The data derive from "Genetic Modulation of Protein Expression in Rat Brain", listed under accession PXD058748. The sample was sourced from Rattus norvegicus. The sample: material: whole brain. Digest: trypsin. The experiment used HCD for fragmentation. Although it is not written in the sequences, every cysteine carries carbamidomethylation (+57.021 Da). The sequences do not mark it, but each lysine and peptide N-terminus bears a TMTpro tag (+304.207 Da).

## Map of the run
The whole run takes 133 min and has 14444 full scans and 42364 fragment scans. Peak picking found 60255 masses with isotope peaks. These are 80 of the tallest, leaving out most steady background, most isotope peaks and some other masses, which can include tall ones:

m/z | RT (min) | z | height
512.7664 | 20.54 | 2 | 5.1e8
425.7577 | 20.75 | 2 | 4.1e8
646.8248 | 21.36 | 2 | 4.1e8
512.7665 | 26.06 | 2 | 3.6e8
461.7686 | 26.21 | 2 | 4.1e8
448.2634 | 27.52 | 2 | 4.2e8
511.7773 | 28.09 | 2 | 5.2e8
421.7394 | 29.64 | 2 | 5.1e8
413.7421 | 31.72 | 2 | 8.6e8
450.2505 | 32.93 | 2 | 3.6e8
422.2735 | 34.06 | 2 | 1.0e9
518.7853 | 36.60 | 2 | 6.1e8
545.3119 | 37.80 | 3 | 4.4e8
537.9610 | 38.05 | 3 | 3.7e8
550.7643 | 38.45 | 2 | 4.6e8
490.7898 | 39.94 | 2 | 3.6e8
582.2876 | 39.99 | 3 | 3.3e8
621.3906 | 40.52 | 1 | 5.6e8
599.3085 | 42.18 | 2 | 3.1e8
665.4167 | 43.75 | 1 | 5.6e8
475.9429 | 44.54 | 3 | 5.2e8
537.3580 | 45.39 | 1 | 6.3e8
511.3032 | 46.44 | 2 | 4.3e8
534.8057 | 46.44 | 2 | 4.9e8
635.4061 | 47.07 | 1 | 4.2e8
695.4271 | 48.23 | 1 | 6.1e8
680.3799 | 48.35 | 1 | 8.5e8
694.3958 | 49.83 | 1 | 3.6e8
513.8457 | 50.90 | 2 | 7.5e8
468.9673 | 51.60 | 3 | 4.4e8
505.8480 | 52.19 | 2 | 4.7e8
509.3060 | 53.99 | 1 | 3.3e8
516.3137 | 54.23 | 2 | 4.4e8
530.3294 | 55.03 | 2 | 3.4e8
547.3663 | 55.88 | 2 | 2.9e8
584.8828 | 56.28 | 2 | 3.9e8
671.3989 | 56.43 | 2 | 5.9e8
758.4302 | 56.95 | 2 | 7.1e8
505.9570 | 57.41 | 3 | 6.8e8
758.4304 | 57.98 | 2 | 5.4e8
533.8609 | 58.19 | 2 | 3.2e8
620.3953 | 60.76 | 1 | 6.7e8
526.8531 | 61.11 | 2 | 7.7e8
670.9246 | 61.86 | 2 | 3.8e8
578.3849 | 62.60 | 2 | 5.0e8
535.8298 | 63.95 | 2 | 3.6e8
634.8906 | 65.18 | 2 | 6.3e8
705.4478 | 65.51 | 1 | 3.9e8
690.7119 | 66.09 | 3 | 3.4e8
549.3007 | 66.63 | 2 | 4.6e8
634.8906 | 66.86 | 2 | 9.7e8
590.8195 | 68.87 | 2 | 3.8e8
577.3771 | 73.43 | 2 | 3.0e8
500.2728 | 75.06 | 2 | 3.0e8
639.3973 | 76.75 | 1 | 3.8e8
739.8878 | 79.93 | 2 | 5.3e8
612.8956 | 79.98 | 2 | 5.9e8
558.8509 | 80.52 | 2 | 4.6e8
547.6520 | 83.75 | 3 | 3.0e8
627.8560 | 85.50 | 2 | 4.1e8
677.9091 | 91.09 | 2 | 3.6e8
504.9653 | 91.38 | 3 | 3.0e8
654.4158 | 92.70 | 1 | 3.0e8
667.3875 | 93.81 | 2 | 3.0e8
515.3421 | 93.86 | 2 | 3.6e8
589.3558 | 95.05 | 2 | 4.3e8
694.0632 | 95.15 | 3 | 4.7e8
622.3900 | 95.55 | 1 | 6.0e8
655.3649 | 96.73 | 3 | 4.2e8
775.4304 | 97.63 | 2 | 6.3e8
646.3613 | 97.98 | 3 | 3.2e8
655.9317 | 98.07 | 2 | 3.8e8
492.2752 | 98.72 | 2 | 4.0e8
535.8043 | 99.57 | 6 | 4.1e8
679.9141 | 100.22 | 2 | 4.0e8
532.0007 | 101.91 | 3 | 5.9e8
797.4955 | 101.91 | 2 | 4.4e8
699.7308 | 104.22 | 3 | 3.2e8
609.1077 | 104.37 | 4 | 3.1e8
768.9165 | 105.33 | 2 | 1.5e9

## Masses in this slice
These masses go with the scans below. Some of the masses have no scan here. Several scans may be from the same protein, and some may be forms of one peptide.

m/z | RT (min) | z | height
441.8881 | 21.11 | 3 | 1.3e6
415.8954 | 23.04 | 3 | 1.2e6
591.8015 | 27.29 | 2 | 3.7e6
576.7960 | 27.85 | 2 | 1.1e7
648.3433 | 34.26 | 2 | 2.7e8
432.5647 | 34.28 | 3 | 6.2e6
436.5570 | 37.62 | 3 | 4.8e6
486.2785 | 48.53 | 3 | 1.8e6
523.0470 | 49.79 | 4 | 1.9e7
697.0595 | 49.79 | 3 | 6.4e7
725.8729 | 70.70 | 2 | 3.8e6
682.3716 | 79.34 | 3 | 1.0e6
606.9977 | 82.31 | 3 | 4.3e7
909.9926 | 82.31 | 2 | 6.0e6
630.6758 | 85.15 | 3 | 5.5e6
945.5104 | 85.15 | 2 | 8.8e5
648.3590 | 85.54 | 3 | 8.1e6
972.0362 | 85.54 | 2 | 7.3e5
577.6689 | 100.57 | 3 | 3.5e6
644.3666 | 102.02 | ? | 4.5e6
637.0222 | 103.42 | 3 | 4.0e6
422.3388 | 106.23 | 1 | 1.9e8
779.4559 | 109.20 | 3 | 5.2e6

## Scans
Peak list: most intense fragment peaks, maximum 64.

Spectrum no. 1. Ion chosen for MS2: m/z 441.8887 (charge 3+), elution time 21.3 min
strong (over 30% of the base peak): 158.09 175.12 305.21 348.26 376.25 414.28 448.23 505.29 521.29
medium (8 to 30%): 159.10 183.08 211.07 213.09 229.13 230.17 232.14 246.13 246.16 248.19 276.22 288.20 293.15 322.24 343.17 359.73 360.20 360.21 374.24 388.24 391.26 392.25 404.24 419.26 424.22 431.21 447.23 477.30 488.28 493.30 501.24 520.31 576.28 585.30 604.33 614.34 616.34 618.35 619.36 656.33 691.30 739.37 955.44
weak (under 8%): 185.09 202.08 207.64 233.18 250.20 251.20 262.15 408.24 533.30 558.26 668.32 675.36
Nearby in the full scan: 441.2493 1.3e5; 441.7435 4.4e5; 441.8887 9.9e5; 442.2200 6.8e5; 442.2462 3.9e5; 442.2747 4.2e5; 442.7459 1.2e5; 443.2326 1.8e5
Fragment ions: y1 (175.12), y2 (288.20), y3 (448.23), y4 (585.30), y4^2+ (293.15), y5 (656.33), b1 (392.25), b2 (521.29), b3 (668.32), b4 (739.37), y1-NH3 (158.09), y3-NH3 (431.21), b3-CH4SO (604.33), b4-CH4SO (675.36), a2 (493.30), whole tag (305.21)
Putative peptide: SEM[+15.9949]AHCLR
Estimated confidence: confident
Alternatives: none close
From: Probable proton-coupled zinc antiporter SLC30A3 (Slc30a3, Q6QIX3)

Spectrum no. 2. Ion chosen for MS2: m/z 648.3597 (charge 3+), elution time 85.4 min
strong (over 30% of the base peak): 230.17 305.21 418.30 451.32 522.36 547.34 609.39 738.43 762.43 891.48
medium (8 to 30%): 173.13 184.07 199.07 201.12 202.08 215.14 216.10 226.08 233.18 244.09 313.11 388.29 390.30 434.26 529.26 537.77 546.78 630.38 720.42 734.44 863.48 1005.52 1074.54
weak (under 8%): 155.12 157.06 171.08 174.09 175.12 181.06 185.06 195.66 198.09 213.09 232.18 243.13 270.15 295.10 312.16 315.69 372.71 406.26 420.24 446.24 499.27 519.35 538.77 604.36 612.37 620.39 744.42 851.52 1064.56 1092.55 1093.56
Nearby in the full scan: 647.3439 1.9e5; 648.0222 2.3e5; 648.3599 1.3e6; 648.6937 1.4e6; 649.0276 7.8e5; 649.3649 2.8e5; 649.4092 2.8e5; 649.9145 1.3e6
Fragment ions: y1 (451.32), y2 (522.36), y3 (609.39), y4 (738.43), y5 (851.52), b1 (418.30), b2 (547.34), b4 (762.43), b5 (891.48), b6 (1005.52), b7 (1092.55), y4-H2O (720.42), b3-H2O (630.38), b4-H2O (744.42), b7-H2O (1074.54), a1 (390.30), a2 (519.35), a3 (620.39), a4 (734.44), a5 (863.48), a7 (1064.56), internal-SL-CO (173.13), internal-NS-CO (174.09), internal-NS-H2O (184.07), internal-TN-H2O (198.09), internal-SL (201.12), internal-NS (202.08), internal-LE-CO (215.14), internal-TN (216.10), internal-NE-H2O (226.08), internal-LE (243.13), internal-NE (244.09), whole tag (305.21), b7 13C (1093.56)
Putative peptide: IETNENSLESAK
Estimated confidence: confident
Alternatives: none close
From: Cytoskeleton-associated protein 4 (Ckap4, D3ZH41)

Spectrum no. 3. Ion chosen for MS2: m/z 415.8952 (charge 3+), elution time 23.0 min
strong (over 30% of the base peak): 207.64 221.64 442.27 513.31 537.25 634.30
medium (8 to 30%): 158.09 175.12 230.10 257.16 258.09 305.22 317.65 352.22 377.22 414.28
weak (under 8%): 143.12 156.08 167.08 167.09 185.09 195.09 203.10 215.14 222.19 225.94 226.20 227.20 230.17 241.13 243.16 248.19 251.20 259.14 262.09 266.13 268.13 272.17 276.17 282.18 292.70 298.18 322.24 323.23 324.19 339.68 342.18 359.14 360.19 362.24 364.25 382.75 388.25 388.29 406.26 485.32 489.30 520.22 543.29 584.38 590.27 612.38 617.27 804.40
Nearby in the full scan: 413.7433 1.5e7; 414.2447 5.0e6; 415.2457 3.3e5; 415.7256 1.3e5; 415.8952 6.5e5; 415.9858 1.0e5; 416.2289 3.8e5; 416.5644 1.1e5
Fragment ions: y1 (175.12), y2 (276.17), y3 (377.22), y4 (537.25), y5 (634.30), y5^2+ (317.65), y7 (804.40), b1 (442.27), b1^2+ (221.64), b2 (513.31), b2^2+ (257.16), b3 (612.38), y1-NH3 (158.09), y2-NH3 (259.14), y3-NH3 (360.19), y4-NH3 (520.22), y5-NH3 (617.27), a1 (414.28), a2 (485.32), a3 (584.38), internal-TT-H2O (185.09), internal-TT (203.10), internal-PC-CO (230.10), internal-PC (258.09), internal-CT (262.09), internal-PCT (359.14), whole tag (305.22)
Putative peptide: HAVPCTTR
Estimated confidence: confident
Alternatives: none close
From: Membrane-associated guanylate kinase, WW and PDZ domain-containing protein 1 (Magi1, Q4L1J4)

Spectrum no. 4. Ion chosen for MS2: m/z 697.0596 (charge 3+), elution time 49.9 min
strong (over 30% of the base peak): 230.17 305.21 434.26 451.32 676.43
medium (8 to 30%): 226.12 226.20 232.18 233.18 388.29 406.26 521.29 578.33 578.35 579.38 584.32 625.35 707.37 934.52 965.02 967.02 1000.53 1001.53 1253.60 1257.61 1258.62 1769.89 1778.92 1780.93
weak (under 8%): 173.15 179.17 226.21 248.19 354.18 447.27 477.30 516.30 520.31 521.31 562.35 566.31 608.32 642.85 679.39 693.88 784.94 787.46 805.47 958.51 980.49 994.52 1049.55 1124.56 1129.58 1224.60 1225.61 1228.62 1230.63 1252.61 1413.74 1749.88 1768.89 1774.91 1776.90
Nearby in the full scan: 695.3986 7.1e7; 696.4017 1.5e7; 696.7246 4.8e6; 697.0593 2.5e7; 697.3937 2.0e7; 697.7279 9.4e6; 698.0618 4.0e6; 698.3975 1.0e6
Fragment ions: y1 (451.32), y2 (579.38), y3 (676.43), y4 (805.47), y5 (934.52), y6 (1049.55), y8^2+ (784.94), b1 (434.26), b2 (521.29), b3 (608.32), b5^2+ (578.33), b6^2+ (642.85), b7 (1413.74), b7^2+ (707.37), y2-NH3 (562.35), y4-H2O (787.46), a1 (406.26), whole tag (305.21)
Putative peptide: ESSKDEEPQK
Estimated confidence: confident
Alternatives: none close
From: Microtubule-associated protein 2 (Map2, P15146)

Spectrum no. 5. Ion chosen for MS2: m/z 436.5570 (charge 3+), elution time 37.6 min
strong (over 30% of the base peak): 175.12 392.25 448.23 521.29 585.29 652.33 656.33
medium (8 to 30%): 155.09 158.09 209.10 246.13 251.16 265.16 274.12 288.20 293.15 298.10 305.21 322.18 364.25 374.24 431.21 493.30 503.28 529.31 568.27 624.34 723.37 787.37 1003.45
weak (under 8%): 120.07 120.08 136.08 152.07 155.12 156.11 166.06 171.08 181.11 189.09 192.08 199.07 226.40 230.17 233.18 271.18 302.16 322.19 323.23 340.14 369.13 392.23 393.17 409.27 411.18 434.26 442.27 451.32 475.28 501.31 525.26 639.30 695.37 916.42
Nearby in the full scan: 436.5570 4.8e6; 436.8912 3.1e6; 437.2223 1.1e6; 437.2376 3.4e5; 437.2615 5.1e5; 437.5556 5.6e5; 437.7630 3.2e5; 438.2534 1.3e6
Relative to scan 1, the neutral mass is about 16.00 Da lighter. The peaks in common include that scan's b1, b2, y1, y2, y3, y4, y4^2+ and y5. Moved by the same mass: scan 1's b3 to 652.33, b4 to 723.37.
Fragment ions: y1 (175.12), y2 (288.20), y3 (448.23), y4 (585.29), y4^2+ (293.15), y5 (656.33), y6 (787.37), y7 (916.42), b1 (392.25), b2 (521.29), b3 (652.33), b4 (723.37), y1-NH3 (158.09), y2-NH3 (271.18), y3-NH3 (431.21), y4-NH3 (568.27), y5-NH3 (639.30), b2-H2O (503.28), a1 (364.25), a2 (493.30), a3 (624.34), a4 (695.37), internal-AH-CO (181.11), internal-AH (209.10), internal-CL-CO (246.13), internal-CL (274.12), internal-HC (298.10), internal-MAH (340.14), internal-AHC (369.13), internal-HCL (411.18), whole tag (305.21)
Putative peptide: SEMAHCLR
Estimated confidence: confident
Alternatives: none close
From: Probable proton-coupled zinc antiporter SLC30A3 (Slc30a3, Q6QIX3)

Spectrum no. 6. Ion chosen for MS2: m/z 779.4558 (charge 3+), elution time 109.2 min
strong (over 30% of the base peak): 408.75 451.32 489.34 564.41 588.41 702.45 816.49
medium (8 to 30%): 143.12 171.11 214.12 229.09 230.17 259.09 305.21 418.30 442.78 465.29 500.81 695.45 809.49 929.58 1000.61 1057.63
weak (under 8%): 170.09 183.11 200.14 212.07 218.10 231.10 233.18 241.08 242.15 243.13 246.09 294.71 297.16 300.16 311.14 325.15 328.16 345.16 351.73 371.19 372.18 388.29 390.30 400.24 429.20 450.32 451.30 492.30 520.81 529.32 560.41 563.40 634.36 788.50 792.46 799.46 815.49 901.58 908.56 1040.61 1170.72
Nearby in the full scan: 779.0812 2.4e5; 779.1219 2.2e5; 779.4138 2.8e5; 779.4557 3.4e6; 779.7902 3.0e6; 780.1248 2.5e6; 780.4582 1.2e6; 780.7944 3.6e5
Fragment ions: y1 (451.32), y2 (564.41), y3 (695.45), y4 (809.49), y5 (908.56), b1 (418.30), b2 (489.34), b3 (588.41), b4 (702.45), b5 (816.49), b6 (929.58), b7 (1000.61), b8 (1057.63), b9 (1170.72), y4-NH3 (792.46), b5-NH3 (799.46), b8-NH3 (1040.61), a1 (390.30), a3 (560.41), a5 (788.50), a6 (901.58), internal-AV-CO (143.12), internal-AV (171.11), internal-VN (214.12), internal-NM-CO (218.10), internal-NN (229.09), internal-EE-CO (231.10), internal-EE-H2O (241.08), internal-IAG (242.15), internal-IE (243.13), internal-NM (246.09), internal-EE (259.09), internal-GIE (300.16), internal-VNN (328.16), internal-VNM (345.16), internal-AGIE (371.19), internal-IEE (372.18), internal-GIEE (429.20), whole tag (305.21)
Putative peptide: LAVNNIAGIEEVNMIK
Estimated confidence: confident
Alternatives: none close
From: Transcription factor BTF3 (Btf3l4, A0ABK0LKW9)

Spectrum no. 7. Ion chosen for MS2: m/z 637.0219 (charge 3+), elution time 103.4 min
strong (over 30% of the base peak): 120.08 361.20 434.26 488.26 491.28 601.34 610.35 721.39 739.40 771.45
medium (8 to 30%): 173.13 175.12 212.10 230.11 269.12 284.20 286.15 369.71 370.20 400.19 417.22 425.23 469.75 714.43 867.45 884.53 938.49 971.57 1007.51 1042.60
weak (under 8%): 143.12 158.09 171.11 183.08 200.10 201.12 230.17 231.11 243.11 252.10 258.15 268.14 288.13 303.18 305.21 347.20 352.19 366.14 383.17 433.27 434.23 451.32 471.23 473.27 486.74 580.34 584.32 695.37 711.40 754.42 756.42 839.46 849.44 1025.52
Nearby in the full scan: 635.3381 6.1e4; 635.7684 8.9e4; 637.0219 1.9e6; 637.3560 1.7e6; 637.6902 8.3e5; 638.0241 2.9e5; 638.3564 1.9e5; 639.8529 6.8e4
Fragment ions: y1 (175.12), y2 (303.18), y3 (417.22), y4 (488.26), y5 (601.34), y6 (714.43), y7 (771.45), y8 (884.53), y9 (971.57), y10 (1042.60), b1 (434.26), b2 (491.28), b4 (739.40), b5 (867.45), b6 (938.49), b7 (1025.52), y1-NH3 (158.09), y2-NH3 (286.15), y3-NH3 (400.19), y4-NH3 (471.23), y5-NH3 (584.32), y7-NH3 (754.42), b2-H2O (473.27), b4-H2O (721.39), b5-H2O (849.44), b7-H2O (1007.51), a3 (610.35), a4 (711.40), a5 (839.46), internal-LG-CO (143.12), internal-LG (171.11), internal-SL-CO (173.13), internal-QA (200.10), internal-SL (201.12), internal-TQ-H2O (212.10), internal-TQ (230.11), internal-NQ (243.11), internal-SLG (258.15), internal-LGL (284.20), imm. F (120.08), whole tag (305.21)
Putative peptide: EGFTQASLGLLANQR
Estimated confidence: confident
Alternatives: none close
From: Syndetin (Vps50, F1LSG8)

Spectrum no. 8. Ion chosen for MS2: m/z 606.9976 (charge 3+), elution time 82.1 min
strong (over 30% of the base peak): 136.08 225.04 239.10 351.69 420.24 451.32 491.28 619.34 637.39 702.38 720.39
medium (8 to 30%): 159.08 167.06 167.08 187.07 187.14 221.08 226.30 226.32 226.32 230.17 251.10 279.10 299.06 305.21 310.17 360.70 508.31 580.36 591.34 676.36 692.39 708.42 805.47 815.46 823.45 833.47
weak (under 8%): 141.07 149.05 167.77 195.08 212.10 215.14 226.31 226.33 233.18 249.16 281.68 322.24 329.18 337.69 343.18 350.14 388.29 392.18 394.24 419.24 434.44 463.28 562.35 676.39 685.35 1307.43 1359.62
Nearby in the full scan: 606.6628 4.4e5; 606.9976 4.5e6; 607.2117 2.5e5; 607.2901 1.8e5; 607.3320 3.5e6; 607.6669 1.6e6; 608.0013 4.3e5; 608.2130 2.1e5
Fragment ions: y1 (451.32), y2 (580.36), y3 (637.39), y4 (708.42), y5 (823.45), b1 (420.24), b2 (491.28), b3 (619.34), b4 (720.39), b5 (833.47), y2-H2O (562.35), y2-H2O^2+ (281.68), b4-H2O (702.38), b5-H2O (815.46), a2 (463.28), a3 (591.34), a4 (692.39), a5 (805.47), internal-DA-CO (159.08), internal-DA (187.07), internal-TL-CO (187.14), internal-TL (215.14), internal-YD-CO (251.10), internal-YD (279.10), internal-YDA (350.14), internal-LYD (392.18), imm. Y (136.08), whole tag (305.21)
Putative peptide: DAQTLYDAGEK
Estimated confidence: confident
Alternatives: none close
From: Annexin A3 (Anxa3, P14669)

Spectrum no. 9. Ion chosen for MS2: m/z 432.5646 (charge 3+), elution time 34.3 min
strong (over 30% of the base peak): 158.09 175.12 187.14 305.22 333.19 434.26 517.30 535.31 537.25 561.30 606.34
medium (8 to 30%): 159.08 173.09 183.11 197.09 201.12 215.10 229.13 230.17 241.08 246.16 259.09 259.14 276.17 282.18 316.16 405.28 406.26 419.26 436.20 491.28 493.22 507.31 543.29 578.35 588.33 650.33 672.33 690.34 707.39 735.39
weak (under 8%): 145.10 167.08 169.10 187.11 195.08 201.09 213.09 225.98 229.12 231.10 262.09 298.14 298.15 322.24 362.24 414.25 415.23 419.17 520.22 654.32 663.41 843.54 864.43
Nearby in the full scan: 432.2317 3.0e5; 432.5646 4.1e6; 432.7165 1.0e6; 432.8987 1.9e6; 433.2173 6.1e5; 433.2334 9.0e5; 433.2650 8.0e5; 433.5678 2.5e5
Fragment ions: y1 (175.12), y2 (246.16), y3 (333.19), y5 (561.30), y6 (690.34), b1 (434.26), b2 (535.31), b3 (606.34), b4 (735.39), b5 (864.43), y1-NH3 (158.09), y2-NH3 (229.13), y3-NH3 (316.16), y4-H2O (414.25), y4-NH3 (415.23), y5-H2O (543.29), y6-H2O (672.33), b2-H2O (517.30), b3-H2O (588.33), a1 (406.26), a2 (507.31), a3 (578.35), a4 (707.39), internal-TA-CO (145.10), internal-SA (159.08), internal-VS-H2O (169.10), internal-TA (173.09), internal-VS (187.11), internal-AE (201.09), internal-EV-CO (201.12), internal-EV (229.12), internal-EE-CO (231.10), internal-EE-H2O (241.08), internal-EE (259.09), whole tag (305.22)
Putative peptide: ETAEEVSAR
Estimated confidence: confident
Alternatives: none close
From: Microtubule-associated protein 2 (Map2, P15146)

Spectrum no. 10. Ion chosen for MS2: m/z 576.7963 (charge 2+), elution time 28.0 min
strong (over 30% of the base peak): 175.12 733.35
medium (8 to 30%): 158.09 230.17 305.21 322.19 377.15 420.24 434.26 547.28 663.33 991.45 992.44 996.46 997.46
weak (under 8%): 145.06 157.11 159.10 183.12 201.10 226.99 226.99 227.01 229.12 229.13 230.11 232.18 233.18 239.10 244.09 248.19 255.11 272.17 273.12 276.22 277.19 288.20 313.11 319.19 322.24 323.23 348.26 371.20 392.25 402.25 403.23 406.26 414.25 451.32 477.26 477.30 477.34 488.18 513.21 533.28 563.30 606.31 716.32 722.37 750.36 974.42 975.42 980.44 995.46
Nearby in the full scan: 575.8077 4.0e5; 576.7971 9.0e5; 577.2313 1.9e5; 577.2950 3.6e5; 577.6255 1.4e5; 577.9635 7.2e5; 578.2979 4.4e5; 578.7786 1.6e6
Fragment ions: y1 (175.12), y3 (403.23), y5 (547.28), y7 (733.35), b1 (420.24), b2 (477.26), b3 (606.31), b4 (663.33), b5 (750.36), y1-H2O (157.11), y1-NH3 (158.09), y2-NH3 (273.12), y7-NH3 (716.32), a1 (392.25), a5 (722.37), internal-GS (145.06), internal-LD (229.12), internal-GEG (244.09), whole tag (305.21)
Putative peptide: DGEGSLDR
Estimated confidence: probable
Alternatives: none close
From: RCG51505, isoform CRA_a (Palm3, A6IYB5)

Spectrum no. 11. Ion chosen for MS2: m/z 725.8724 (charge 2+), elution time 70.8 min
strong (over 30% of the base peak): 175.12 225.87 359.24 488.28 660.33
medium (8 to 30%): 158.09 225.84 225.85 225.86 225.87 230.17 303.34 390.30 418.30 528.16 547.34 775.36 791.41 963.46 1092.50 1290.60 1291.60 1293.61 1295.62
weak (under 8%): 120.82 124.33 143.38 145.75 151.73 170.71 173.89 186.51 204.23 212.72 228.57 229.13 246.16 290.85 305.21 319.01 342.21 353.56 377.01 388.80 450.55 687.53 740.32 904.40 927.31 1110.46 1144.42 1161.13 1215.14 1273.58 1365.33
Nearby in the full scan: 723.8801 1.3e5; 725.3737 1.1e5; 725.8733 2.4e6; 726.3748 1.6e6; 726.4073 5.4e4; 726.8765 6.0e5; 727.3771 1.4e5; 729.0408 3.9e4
Fragment ions: y1 (175.12), y2 (246.16), y3 (359.24), y4 (488.28), y6 (660.33), y7 (775.36), y8 (904.40), b1 (418.30), b2 (547.34), b4 (791.41), b6 (963.46), b7 (1092.50), y1-NH3 (158.09), y2-NH3 (229.13), y3-NH3 (342.21), a1 (390.30), whole tag (305.21)
Putative peptide: LEEDGDELAR
Estimated confidence: confident
Alternatives: none close
From: Oxygen-dependent coproporphyrinogen-III oxidase, mitochondrial (Cpox, Q3B7D0)

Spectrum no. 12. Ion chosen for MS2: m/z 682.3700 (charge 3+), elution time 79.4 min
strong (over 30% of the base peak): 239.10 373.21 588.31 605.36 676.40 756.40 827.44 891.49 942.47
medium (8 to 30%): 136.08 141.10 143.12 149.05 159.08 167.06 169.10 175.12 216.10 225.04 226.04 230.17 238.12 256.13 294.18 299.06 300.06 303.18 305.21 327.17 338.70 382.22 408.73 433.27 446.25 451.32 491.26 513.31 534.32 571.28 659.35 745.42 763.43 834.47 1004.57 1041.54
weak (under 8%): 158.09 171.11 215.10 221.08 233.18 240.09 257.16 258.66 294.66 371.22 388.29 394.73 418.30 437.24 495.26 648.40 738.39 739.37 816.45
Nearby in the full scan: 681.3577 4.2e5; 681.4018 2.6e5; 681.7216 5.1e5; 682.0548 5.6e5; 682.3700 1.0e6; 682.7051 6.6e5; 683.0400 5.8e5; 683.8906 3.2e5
Fragment ions: y1 (175.12), y5 (491.26), y6 (588.31), y6^2+ (294.66), y7 (659.35), y8 (756.40), y9 (827.44), y10 (942.47), y11 (1041.54), b1 (433.27), b2 (534.32), b3 (605.36), b4 (676.40), b5 (763.43), b6 (834.47), b7 (891.49), b8 (1004.57), y1-NH3 (158.09), y6-NH3 (571.28), y8-H2O (738.39), y8-NH3 (739.37), b5-H2O (745.42), b6-H2O (816.45), a4 (648.40), internal-AP-CO (141.10), internal-GL-CO (143.12), internal-AS (159.08), internal-AP (169.10), internal-GL (171.11), internal-VD (215.10), internal-SAG (216.10), internal-APS-H2O (238.12), internal-APS (256.13), internal-APSA (327.17), internal-PAPSAA (495.26), whole tag (305.21)
Putative peptide: QTAASAGLVDAPAPSAASR
Estimated confidence: confident
Alternatives: none close
From: Synapsin-2 (Syn2, Q63537)

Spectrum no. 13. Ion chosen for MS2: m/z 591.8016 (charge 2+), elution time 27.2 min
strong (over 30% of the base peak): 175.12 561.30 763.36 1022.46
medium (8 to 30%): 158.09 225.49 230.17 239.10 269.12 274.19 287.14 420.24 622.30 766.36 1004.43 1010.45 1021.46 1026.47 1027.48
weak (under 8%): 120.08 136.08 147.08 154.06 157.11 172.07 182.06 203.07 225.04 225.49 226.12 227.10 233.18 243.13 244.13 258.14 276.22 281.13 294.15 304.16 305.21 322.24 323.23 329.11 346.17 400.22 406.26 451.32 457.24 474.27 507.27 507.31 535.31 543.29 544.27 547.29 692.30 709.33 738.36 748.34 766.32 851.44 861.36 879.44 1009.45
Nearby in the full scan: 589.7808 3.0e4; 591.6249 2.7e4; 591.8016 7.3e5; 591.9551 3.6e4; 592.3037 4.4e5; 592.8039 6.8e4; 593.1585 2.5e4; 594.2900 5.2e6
Fragment ions: y1 (175.12), y2 (304.16), y4 (474.27), y5 (561.30), y7 (763.36), b1 (420.24), b2 (507.27), b3 (622.30), b4 (709.33), b5 (766.36), b6 (879.44), y1-H2O (157.11), y1-NH3 (158.09), y2-NH3 (287.14), y3-NH3 (400.22), y4-NH3 (457.24), y5-H2O (543.29), y5-NH3 (544.27), b5-H2O (748.34), a5 (738.36), a6 (851.44), internal-SD (203.07), internal-LE (243.13), internal-SGL (258.14), whole tag (305.21)
Putative peptide: DSDSGLER
Estimated confidence: confident
Alternatives: none close
From: Myeloid leukemia factor 1 (Mlf1, D3ZCQ9)

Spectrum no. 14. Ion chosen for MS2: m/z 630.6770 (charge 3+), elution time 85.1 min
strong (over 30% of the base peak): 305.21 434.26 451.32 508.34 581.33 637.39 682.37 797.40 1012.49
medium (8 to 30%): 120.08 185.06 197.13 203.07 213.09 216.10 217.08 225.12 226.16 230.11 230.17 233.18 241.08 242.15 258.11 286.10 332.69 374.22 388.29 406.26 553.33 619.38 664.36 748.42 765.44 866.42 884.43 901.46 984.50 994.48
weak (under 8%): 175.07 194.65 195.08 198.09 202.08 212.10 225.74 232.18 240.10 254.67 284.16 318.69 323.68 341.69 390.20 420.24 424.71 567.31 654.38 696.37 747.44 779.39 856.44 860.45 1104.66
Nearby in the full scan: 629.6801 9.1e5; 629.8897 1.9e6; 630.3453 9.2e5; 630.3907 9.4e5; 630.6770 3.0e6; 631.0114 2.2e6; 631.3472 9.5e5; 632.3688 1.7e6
Fragment ions: y1 (451.32), y1^2+ (226.16), y2 (508.34), y2^2+ (254.67), y3 (637.39), y4 (765.44), b1 (434.26), b2 (581.33), b3 (682.37), b4 (797.40), b5 (884.43), b6 (1012.49), y3-H2O (619.38), y4-H2O (747.44), y4-NH3 (748.42), y4-H2O^2+ (374.22), b3-H2O (664.36), b4-H2O (779.39), b5-H2O (866.42), b6-H2O (994.48), a1 (406.26), a2 (553.33), a3 (654.38), a5 (856.44), a6 (984.50), internal-DS-CO (175.07), internal-DS-H2O (185.06), internal-SQ-H2O (198.09), internal-DS (203.07), internal-SQ (216.10), internal-TD (217.08), internal-QE-CO (230.11), internal-QE-H2O (240.10), internal-QL (242.15), internal-QE (258.11), imm. F (120.08), whole tag (305.21)
Putative peptide: EFTDSQLQEGK
Estimated confidence: confident
Alternatives: none close
From: Transgelin (Tagln, P31232)

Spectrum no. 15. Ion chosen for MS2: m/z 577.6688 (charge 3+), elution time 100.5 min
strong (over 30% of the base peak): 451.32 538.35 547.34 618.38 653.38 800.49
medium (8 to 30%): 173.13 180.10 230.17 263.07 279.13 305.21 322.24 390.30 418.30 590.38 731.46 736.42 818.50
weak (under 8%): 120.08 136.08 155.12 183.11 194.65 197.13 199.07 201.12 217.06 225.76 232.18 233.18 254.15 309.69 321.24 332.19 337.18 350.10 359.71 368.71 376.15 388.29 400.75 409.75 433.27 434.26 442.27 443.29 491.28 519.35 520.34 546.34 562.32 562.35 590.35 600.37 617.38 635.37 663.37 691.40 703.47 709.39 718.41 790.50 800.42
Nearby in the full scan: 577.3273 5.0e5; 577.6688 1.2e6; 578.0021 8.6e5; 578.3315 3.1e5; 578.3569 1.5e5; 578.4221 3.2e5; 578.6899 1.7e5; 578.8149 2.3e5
Fragment ions: y1 (451.32), y2 (538.35), y3 (653.38), y4 (800.42), b1 (418.30), b2 (547.34), b3 (618.38), b4 (731.46), b5 (818.50), y2-H2O (520.34), y3-H2O (635.37), y4-CH4SO (736.42), b3-H2O (600.37), b5-H2O (800.49), a1 (390.30), a2 (519.35), a3 (590.38), a4 (703.47), a5 (790.50), internal-IS-CO (173.13), internal-IS-H2O (183.11), internal-IS (201.12), internal-M[+15.9949]D (263.07), internal-M[+15.9949]DS (350.10), internal-IM[+15.9949]D (376.15), whole tag (305.21)
Putative peptide: LEAISIM[+15.9949]DSK
Estimated confidence: confident
Alternatives: none close
From: Valine--tRNA ligase (Vars1, Q04462)

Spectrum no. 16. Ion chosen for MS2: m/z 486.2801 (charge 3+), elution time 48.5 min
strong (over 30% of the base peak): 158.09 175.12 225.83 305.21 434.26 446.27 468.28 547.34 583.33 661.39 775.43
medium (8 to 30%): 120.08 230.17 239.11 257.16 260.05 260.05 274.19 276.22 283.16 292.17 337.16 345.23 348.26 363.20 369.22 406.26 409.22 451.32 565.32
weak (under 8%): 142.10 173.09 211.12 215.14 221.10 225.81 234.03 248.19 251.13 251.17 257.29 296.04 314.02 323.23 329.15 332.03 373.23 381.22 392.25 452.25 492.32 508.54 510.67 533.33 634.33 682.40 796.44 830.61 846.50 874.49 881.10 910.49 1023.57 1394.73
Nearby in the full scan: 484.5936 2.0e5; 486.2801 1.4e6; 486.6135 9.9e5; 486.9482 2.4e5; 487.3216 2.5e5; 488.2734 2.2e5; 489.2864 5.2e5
Fragment ions: y1 (175.12), y2 (274.19), y3 (345.23), y4 (446.27), y5 (583.33), y5^2+ (292.17), y6 (682.40), y7 (796.44), y8 (910.49), y9 (1023.57), b1 (434.26), b2 (547.34), b3 (661.39), b4 (775.43), b5 (874.49), y1-NH3 (158.09), y2-NH3 (257.16), y5-H2O (565.32), y5-H2O^2+ (283.16), a1 (406.26), a5 (846.50), internal-TA (173.09), internal-HT-CO (211.12), internal-HT-H2O (221.10), internal-HT (239.11), internal-VHTA (409.22), whole tag (305.21)
Putative peptide: ELNNVHTAVR
Estimated confidence: confident
Alternatives: none close
From: Vezatin (Vezt, Q5XI52)

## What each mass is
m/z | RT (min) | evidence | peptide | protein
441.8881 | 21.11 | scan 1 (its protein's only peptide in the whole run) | SEM[+15.9949]AHCLR | Slc30a3 (rests on one peptide)
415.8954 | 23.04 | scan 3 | HAVPCTTR | Magi1
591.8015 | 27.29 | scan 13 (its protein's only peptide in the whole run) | DSDSGLER | Mlf1 (rests on one peptide)
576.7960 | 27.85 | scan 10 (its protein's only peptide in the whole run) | DGEGSLDR | Palm3 (rests on one peptide)
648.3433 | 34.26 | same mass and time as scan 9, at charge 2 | ETAEEVSAR | Map2
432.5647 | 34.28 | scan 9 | ETAEEVSAR | Map2
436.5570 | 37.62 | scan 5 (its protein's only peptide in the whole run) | SEMAHCLR | Slc30a3 (rests on one peptide)
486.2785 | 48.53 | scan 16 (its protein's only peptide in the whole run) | ELNNVHTAVR | Vezt (rests on one peptide)
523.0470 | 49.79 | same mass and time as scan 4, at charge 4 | ESSKDEEPQK | Map2
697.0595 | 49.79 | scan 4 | ESSKDEEPQK | Map2
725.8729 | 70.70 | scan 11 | LEEDGDELAR | Cpox
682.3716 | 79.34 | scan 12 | QTAASAGLVDAPAPSAASR | Syn2
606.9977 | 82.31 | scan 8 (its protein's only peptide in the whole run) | DAQTLYDAGEK | Anxa3 (rests on one peptide)
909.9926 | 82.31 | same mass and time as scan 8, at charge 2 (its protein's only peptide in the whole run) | DAQTLYDAGEK | Anxa3 (rests on one peptide)
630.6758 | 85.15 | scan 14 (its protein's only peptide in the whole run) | EFTDSQLQEGK | Tagln (rests on one peptide)
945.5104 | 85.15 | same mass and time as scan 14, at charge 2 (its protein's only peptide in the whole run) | EFTDSQLQEGK | Tagln (rests on one peptide)
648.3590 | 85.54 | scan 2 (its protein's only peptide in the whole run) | IETNENSLESAK | Ckap4 (rests on one peptide)
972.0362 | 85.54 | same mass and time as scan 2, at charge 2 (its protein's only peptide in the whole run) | IETNENSLESAK | Ckap4 (rests on one peptide)
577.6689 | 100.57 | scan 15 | LEAISIM[+15.9949]DSK | Vars1
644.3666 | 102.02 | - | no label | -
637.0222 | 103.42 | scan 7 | EGFTQASLGLLANQR | Vps50
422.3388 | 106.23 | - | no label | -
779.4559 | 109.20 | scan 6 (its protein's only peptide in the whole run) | LAVNNIAGIEEVNMIK | Btf3l4 (rests on one peptide)

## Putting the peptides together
- Scans 4 and 9: 2 peptides of Microtubule-associated protein 2 (Map2, P15146). These scans cover residues 85-93 and 365-374 of its 1861 residues.